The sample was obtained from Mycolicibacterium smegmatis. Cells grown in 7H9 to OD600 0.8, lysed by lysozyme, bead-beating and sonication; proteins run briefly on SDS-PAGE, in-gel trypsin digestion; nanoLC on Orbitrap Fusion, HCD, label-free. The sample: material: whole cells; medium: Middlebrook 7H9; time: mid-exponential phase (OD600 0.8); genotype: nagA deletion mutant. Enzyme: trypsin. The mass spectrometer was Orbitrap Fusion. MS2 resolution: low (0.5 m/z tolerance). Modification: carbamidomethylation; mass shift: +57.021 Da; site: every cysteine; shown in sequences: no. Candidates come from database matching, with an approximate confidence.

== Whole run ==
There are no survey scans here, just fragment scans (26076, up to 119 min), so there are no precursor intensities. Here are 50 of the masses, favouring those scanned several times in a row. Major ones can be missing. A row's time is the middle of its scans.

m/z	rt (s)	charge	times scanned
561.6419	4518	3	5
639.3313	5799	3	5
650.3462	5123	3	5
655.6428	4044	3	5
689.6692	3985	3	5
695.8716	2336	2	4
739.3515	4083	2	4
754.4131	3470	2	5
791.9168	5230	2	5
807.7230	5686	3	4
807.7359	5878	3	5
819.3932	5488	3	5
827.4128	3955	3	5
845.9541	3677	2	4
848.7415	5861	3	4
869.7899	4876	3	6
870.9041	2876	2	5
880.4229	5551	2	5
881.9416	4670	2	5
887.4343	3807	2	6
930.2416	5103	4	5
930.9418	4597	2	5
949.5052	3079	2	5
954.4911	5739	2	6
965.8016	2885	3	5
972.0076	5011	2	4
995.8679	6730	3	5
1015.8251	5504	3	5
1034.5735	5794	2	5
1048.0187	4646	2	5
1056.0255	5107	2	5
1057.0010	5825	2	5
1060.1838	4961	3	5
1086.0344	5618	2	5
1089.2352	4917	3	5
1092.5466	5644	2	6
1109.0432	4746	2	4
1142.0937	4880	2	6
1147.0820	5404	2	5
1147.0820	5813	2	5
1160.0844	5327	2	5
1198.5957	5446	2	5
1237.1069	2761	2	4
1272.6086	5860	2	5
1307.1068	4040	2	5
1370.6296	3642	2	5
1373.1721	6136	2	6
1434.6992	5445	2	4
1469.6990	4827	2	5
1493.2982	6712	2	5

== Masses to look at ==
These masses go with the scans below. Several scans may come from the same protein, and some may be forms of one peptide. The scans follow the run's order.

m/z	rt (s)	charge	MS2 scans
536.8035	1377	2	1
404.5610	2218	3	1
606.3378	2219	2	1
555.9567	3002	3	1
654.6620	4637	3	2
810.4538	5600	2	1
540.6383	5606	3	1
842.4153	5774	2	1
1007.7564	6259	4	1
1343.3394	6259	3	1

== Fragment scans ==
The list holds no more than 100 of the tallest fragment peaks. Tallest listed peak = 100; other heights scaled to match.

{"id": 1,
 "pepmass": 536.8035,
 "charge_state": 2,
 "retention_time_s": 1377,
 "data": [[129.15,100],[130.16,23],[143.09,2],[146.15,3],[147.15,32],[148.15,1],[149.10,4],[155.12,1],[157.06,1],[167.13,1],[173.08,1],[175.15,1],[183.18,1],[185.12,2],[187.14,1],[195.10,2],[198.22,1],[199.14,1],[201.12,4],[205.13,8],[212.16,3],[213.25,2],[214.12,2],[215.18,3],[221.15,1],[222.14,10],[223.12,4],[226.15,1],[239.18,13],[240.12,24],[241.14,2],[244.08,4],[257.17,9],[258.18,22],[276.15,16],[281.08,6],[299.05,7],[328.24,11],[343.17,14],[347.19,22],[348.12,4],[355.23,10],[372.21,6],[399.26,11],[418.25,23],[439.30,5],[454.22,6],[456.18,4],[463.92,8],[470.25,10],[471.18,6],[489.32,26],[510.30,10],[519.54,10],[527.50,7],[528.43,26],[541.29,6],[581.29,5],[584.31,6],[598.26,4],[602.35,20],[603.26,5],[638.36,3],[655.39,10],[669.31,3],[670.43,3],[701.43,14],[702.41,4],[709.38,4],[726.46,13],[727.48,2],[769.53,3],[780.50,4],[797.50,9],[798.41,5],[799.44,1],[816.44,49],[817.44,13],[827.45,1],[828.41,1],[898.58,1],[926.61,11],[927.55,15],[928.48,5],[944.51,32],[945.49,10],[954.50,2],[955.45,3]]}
First choice: KQDVLAAAEK - near certain, 99%
Peak identities: 129.15 = y1-H2O, 147.15 = y1, 239.18 = b2-H2O, 240.12 = b2-NH3, 257.17 = b2, 258.18 = y2-H2O, 276.15 = y2, 328.24 = b6++, 347.19 = y3, 355.23 = b3-NH3, 372.21 = b3, 399.26 = b8++, 418.25 = y4, 454.22 = b4-NH3, 463.92 = b9++ or y9-H2O++, 489.32 = y5, 602.35 = y6, 603.26 = y6 13C, 638.36 = b6-NH3, 655.39 = b6, 701.43 = y7, 702.41 = y7 13C, 709.38 = b7-NH3, 726.46 = b7, 727.48 = b7 13C, 780.50 = b8-NH3, 797.50 = b8, 816.44 = y8, 817.44 = y8 13C, 927.55 = y9-NH3, 928.48 = y9-NH3 13C, 944.51 = y9, 945.49 = y9 13C

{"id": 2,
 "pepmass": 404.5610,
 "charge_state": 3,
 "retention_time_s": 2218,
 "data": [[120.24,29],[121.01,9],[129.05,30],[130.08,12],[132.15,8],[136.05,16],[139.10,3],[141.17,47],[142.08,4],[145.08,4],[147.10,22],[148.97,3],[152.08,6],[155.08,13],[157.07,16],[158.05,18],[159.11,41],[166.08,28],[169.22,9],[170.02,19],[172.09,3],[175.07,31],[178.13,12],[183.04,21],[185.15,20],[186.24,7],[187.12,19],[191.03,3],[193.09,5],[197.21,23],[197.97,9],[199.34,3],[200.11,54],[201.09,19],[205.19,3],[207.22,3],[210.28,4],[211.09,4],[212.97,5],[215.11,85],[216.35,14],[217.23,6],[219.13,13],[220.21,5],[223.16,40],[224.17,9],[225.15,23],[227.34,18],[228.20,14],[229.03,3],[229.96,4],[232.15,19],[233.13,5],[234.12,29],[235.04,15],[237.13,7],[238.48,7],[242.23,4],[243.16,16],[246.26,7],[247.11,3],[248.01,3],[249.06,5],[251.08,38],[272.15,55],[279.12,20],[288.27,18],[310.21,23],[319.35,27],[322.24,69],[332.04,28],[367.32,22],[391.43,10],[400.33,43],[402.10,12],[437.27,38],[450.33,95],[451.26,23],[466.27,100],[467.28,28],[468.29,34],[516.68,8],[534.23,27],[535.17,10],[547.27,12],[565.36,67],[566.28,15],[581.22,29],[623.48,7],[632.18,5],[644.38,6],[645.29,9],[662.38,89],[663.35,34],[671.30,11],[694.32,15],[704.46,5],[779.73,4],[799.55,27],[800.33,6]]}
First choice: IWIHPDFRK - near certain, 99%
Peak identities: 120.24 = Imm-F, 147.10 = y1, 159.11 = Imm-W, 272.15 = a2, 332.04 = y5++, 400.33 = y6++, 450.33 = y3, 451.26 = y3 13C, 565.36 = y4, 566.28 = y4 13C, 662.38 = y5, 663.35 = y5 13C, 799.55 = y6

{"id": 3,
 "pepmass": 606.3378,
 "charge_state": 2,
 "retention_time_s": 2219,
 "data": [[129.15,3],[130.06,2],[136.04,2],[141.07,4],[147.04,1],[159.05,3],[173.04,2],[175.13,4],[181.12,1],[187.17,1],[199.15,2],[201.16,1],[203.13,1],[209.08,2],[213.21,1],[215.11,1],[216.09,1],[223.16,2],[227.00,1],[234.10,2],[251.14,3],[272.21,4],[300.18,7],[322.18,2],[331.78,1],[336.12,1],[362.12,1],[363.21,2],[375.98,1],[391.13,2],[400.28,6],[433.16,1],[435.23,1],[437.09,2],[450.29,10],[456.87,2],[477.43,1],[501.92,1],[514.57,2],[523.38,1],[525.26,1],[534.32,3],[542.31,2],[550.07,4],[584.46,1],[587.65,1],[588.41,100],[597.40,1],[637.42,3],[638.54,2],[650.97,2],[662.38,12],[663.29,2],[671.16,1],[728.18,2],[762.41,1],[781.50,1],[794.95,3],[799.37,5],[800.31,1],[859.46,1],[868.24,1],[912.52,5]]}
Same neutral mass as scan 2, at another charge and at about the same time. Shared peaks include that scan's y3, y5, y6 and y6++.
First choice: IWIHPDFRK - near certain, 99%
Peak identities: 129.15 = y1-H2O, 159.05 = Imm-W, 272.21 = a2, 300.18 = b2, 400.28 = y6++, 450.29 = y3, 662.38 = y5, 663.29 = y5 13C, 799.37 = y6, 800.31 = y6 13C, 912.52 = y7

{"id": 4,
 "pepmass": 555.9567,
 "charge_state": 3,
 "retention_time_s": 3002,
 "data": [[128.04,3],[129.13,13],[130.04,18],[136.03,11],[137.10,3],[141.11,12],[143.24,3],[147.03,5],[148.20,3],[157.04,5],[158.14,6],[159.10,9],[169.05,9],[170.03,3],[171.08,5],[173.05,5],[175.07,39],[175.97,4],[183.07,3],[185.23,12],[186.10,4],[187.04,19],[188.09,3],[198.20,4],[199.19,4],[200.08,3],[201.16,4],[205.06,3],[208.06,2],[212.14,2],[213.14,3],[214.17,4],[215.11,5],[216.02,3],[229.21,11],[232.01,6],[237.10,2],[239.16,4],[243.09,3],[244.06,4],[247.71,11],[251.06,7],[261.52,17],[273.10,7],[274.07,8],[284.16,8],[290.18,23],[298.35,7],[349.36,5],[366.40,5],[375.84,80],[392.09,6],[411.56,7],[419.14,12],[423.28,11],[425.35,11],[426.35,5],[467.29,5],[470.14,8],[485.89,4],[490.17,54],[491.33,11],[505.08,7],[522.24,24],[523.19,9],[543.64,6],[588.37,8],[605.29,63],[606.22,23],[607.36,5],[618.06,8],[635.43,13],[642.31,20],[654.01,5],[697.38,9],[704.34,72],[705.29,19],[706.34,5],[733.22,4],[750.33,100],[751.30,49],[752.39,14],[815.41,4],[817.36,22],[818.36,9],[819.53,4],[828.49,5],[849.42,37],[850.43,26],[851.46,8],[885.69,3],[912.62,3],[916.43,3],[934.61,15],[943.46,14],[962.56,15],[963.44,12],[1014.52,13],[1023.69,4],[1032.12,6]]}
First choice: RHEVLDVIVDAEDR - near certain, 99%
Peak identities: 129.13 = a1, 157.04 = y1-H2O, 175.07 = y1, 261.52 = b4++, 273.10 = y2-NH3, 290.18 = y2, 375.84 = b6++, 419.14 = y3, 423.28 = b3, 425.35 = b7++, 490.17 = y4, 491.33 = y4 13C, 522.24 = b4, 523.19 = b4 13C, 605.29 = y5, 606.22 = y5 13C, 635.43 = b5, 704.34 = y6, 705.29 = y6 13C, 750.33 = b6, 751.30 = b6 13C, 817.36 = y7, 818.36 = y7 13C, 849.42 = b7, 850.43 = b7 13C, 916.43 = y8, 962.56 = b8

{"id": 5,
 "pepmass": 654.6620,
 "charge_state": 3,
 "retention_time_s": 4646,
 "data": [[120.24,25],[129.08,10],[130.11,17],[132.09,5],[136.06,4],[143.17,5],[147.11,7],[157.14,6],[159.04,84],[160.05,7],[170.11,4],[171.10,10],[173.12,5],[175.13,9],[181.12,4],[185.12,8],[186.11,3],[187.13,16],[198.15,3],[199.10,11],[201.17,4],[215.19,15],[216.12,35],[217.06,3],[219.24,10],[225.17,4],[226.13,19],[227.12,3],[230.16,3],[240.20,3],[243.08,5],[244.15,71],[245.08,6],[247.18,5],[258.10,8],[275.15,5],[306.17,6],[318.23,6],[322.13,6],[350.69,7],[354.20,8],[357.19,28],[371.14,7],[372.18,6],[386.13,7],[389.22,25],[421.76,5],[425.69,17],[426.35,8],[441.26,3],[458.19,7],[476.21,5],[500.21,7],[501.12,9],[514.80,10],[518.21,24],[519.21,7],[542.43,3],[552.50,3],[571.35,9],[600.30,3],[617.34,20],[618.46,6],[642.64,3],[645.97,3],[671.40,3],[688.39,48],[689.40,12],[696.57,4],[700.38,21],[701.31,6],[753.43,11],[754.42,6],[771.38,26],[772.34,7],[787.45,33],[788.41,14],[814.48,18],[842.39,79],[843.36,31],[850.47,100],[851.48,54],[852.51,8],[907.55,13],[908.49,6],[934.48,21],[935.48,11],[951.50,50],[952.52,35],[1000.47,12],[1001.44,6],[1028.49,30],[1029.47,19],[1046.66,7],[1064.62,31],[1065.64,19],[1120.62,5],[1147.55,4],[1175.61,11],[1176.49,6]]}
First choice: RVDAEEAAWFVAVEGGQK - near certain, 99%
Peak identities: 120.24 = Imm-F, 129.08 = a1 or y1-H2O, 130.11 = y1-NH3, 147.11 = y1, 159.04 = Imm-W, 275.15 = y2, 350.69 = b6++, 354.20 = b3-NH3, 389.22 = y4, 421.76 = b8++, 500.21 = y5-H2O, 514.80 = b9++, 518.21 = y5, 519.21 = y5 13C, 571.35 = b5, 600.30 = y6-NH3, 617.34 = y6, 618.46 = y6 13C, 688.39 = y7, 689.40 = y7 13C, 696.57 = y13++, 700.38 = b6, 701.31 = b6 13C, 753.43 = b7-H2O, 771.38 = b7, 772.34 = b7 13C, 787.45 = y8, 788.41 = y8 13C, 842.39 = b8, 843.36 = b8 13C, 934.48 = y9, 935.48 = y9 13C, 1028.49 = b9, 1029.47 = b9 13C, 1120.62 = y10, 1175.61 = b10, 1176.49 = b10 13C

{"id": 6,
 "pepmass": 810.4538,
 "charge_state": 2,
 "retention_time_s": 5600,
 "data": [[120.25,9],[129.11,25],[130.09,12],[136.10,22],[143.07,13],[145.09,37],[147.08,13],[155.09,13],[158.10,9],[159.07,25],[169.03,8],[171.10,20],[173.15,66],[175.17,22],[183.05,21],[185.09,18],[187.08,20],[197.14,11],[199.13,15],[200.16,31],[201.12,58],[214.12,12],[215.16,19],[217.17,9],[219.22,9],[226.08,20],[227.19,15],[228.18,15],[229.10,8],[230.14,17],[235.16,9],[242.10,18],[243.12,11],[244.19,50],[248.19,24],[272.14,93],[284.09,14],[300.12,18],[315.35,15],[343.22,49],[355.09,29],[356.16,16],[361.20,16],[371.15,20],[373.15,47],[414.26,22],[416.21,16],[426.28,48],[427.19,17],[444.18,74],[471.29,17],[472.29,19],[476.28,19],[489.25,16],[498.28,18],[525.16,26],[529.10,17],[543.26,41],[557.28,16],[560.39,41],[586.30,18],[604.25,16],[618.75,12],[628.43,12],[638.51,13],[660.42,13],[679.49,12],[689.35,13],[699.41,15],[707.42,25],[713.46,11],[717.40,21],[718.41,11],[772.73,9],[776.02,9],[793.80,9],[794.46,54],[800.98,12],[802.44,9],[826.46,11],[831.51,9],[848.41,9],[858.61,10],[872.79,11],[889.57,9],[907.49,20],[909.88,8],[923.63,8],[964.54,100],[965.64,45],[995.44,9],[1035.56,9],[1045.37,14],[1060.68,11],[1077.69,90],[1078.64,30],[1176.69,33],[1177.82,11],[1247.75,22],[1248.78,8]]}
First choice: TAAEAVIGLSFAQITK - near certain, 99%
Peak identities: 129.11 = y1-H2O, 145.09 = a2, 147.08 = y1, 155.09 = b2-H2O, 173.15 = b2, 226.08 = b3-H2O, 230.14 = y2-H2O, 244.19 = b3, 248.19 = y2, 343.22 = y3-H2O, 355.09 = b4-H2O, 361.20 = y3, 373.15 = b4, 416.21 = a5, 426.28 = b5-H2O, 427.19 = b5-H2O 13C, 444.18 = b5, 471.29 = y4-H2O, 472.29 = y4-NH3, 489.25 = y4, 543.26 = b6, 560.39 = y5, 628.43 = a7, 707.42 = y6, 713.46 = b8, 794.46 = y7, 826.46 = b9, 889.57 = y8-H2O, 907.49 = y8, 964.54 = y9, 965.64 = y9 13C, 1060.68 = b11, 1077.69 = y10, 1078.64 = y10 13C, 1176.69 = y11, 1177.82 = y11 13C, 1247.75 = y12, 1248.78 = y12 13C

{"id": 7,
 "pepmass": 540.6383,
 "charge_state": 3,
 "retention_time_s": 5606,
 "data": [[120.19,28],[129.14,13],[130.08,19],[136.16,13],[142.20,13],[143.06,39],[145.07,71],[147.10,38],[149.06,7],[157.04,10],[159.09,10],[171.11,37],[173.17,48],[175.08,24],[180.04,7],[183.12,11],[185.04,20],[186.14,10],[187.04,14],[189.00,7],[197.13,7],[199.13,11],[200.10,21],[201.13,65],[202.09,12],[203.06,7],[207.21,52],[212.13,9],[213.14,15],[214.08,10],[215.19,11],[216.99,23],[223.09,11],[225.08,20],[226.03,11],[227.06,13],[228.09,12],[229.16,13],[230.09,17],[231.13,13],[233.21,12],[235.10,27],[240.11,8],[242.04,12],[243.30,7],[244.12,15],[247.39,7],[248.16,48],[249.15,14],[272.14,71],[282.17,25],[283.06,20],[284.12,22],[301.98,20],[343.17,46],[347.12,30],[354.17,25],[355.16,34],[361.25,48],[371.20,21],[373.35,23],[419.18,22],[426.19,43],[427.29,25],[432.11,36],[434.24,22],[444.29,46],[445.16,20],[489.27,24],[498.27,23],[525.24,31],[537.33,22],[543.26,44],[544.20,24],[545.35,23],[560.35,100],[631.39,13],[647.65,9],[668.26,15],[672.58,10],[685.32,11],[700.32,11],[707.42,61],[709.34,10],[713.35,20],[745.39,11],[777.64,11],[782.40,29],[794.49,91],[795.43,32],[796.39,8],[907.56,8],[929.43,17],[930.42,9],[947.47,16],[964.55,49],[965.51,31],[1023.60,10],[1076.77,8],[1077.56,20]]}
The same neutral mass as scan 6, in a different charge state and at about the same time. Shared peaks include scan 6's y3, y4, y5, y6, y7, y8, y9 and y10.
First choice: TAAEAVIGLSFAQITK - near certain, 99%
Peak identities: 120.19 = Imm-F, 129.14 = y1-H2O, 130.08 = y1-NH3, 145.07 = a2, 147.10 = y1, 173.17 = b2, 244.12 = b3, 248.16 = y2, 355.16 = b4-H2O, 361.25 = y3, 426.19 = b5-H2O, 444.29 = b5, 489.27 = y4, 525.24 = b6-H2O, 543.26 = b6, 560.35 = y5, 707.42 = y6, 713.35 = b8, 794.49 = y7, 795.43 = y7 13C, 907.56 = y8, 964.55 = y9, 965.51 = y9 13C, 1077.56 = y10

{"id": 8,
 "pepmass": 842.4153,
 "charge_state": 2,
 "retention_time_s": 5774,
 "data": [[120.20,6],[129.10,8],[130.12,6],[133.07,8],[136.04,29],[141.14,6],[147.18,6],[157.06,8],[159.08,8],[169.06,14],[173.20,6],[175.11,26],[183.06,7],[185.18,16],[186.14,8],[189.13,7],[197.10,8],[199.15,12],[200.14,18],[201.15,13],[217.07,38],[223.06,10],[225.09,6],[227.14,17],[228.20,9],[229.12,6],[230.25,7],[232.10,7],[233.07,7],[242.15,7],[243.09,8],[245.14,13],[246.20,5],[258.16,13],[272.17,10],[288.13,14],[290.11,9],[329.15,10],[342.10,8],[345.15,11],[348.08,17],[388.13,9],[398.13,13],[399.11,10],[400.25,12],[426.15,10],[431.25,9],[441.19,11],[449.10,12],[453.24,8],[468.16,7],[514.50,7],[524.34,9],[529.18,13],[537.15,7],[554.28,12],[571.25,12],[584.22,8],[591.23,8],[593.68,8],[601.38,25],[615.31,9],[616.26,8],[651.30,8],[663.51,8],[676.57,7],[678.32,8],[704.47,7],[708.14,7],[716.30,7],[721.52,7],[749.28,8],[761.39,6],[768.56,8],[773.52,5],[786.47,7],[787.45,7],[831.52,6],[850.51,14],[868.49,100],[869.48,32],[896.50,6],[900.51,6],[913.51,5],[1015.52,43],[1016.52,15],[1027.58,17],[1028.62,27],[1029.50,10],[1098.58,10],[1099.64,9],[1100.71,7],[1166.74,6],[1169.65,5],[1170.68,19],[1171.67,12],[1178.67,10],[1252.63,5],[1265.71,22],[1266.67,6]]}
First choice: SEMASYFPAVPMVVR - near certain, 99%
Peak identities: 120.20 = Imm-F, 136.04 = Imm-Y, 157.06 = y1-H2O, 175.11 = y1, 189.13 = a2, 199.15 = b2-H2O, 217.07 = b2, 348.08 = b3, 601.38 = y5, 651.30 = b6-H2O, 850.51 = y8-H2O, 868.49 = y8, 869.48 = y8 13C, 913.51 = b8, 1015.52 = y9, 1016.52 = y9 13C, 1178.67 = y10, 1265.71 = y11, 1266.67 = y11 13C

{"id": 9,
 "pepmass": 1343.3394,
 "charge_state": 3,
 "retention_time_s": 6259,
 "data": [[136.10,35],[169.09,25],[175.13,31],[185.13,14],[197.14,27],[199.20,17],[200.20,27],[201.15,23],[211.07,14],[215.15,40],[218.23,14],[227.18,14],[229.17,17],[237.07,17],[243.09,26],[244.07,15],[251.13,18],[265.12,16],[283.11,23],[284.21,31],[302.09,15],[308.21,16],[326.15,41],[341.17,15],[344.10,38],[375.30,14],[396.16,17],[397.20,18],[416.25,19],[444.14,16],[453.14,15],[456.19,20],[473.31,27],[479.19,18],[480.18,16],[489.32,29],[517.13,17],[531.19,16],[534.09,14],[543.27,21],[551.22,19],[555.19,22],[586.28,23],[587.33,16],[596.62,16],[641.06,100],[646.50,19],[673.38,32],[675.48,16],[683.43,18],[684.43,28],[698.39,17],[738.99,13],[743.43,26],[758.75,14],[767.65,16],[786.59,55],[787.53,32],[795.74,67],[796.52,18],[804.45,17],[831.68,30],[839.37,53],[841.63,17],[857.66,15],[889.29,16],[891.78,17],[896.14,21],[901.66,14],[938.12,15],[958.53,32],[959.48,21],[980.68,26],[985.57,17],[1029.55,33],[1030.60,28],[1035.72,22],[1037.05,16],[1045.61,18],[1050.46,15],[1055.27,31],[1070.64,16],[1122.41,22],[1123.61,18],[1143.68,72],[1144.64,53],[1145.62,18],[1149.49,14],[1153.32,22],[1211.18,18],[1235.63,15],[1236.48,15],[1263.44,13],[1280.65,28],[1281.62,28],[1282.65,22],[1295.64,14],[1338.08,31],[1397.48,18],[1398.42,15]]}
First choice: EITYYDAEHLGFAVDTDQGLLSPVIHNAGDLSLGGLAR - near certain, 99%
Peak identities: 136.10 = Imm-Y, 175.13 = y1, 215.15 = a2, 229.17 = y2-NH3, 243.09 = b2, 326.15 = b3-H2O, 344.10 = b3, 416.25 = y4, 473.31 = y5, 586.28 = y6, 641.06 = y13++, 673.38 = y7, 786.59 = y8, 787.53 = y8 13C, 958.53 = y10, 959.48 = y10 13C, 980.68 = y20++, 1029.55 = y11, 1122.41 = b9, 1143.68 = y12, 1144.64 = y12 13C, 1211.18 = b22-H2O++, 1235.63 = b10, 1280.65 = y13, 1281.62 = y13 13C, 1295.64 = y26++, 1397.48 = y28++

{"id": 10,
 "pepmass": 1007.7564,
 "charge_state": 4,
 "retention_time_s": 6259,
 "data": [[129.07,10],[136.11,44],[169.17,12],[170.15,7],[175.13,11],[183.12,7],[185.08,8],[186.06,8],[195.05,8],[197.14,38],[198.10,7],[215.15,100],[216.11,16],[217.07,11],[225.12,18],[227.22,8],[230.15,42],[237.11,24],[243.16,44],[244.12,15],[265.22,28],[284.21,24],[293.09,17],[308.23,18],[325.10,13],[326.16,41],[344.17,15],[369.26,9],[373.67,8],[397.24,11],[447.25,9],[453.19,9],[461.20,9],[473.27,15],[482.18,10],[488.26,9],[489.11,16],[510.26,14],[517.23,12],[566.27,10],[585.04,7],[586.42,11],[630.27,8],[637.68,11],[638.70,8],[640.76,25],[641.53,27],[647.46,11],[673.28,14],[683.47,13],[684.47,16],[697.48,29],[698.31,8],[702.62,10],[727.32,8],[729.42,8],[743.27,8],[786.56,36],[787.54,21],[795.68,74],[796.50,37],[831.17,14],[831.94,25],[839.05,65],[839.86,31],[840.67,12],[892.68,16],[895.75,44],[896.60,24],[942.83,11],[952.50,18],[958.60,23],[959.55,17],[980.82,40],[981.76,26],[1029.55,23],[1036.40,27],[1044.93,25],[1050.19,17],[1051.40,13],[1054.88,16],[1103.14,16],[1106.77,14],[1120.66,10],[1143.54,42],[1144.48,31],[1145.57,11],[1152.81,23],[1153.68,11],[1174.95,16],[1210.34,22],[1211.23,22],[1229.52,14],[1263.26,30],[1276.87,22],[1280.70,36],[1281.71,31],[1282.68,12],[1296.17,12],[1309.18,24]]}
Same neutral mass as scan 9, in a different charge state and at about the same time. Shared peaks include that scan's y6, y7, y8, y10, y11, y12, y13 and y20++.
First choice: EITYYDAEHLGFAVDTDQGLLSPVIHNAGDLSLGGLAR - near certain, 99%
Peak identities: 136.11 = Imm-Y, 175.13 = y1, 215.15 = a2, 225.12 = b2-H2O, 243.16 = b2, 326.16 = b3-H2O, 344.17 = b3, 473.27 = y5, 586.42 = y6, 673.28 = y7, 786.56 = y8, 787.54 = y8 13C, 795.68 = y16++, 839.05 = y17++, 895.75 = y18++, 958.60 = y10, 959.55 = y10 13C, 980.82 = y20++, 1029.55 = y11, 1044.93 = y21++, 1143.54 = y12, 1144.48 = y12 13C, 1152.81 = y23++, 1210.34 = y24++, 1280.70 = y13, 1281.71 = y13 13C

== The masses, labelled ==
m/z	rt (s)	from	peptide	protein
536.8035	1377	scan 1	KQDVLAAAEK	sucB
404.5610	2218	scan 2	IWIHPDFRK	N-acetyltransferase domain-containing protein (A0R6I9)
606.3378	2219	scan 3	IWIHPDFRK	N-acetyltransferase domain-containing protein (A0R6I9)
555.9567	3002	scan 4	RHEVLDVIVDAEDR	N-acetyltransferase domain-containing protein (A0R6I9)
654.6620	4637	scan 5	RVDAEEAAWFVAVEGGQK	N-acetyltransferase domain-containing protein (A0R6I9)
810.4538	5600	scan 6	TAAEAVIGLSFAQITK	N-acetyltransferase domain-containing protein (A0R6I9)
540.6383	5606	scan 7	TAAEAVIGLSFAQITK	N-acetyltransferase domain-containing protein (A0R6I9)
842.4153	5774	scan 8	SEMASYFPAVPMVVR	N-acetyltransferase domain-containing protein (A0R6I9)
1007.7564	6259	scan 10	EITYYDAEHLGFAVDTDQGLLSPVIHNAGDLSLGGLAR	sucB
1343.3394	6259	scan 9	EITYYDAEHLGFAVDTDQGLLSPVIHNAGDLSLGGLAR	sucB

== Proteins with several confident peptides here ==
- Scans 1, 9 and 10: 2 peptides of Dihydrolipoamide acetyltransferase component of pyruvate dehydrogenase complex (sucB, I7GD73). These scans cover residues 303-312 and 434-471 of its 585 residues.
- Scans 2, 3, 4, 5, 6, 7 and 8: 5 peptides of N-acetyltransferase domain-containing protein (MSMEG_6565, A0R6I9). These scans cover residues 31-44, 60-75, 152-169, 186-194 and 207-221 of its 229 residues.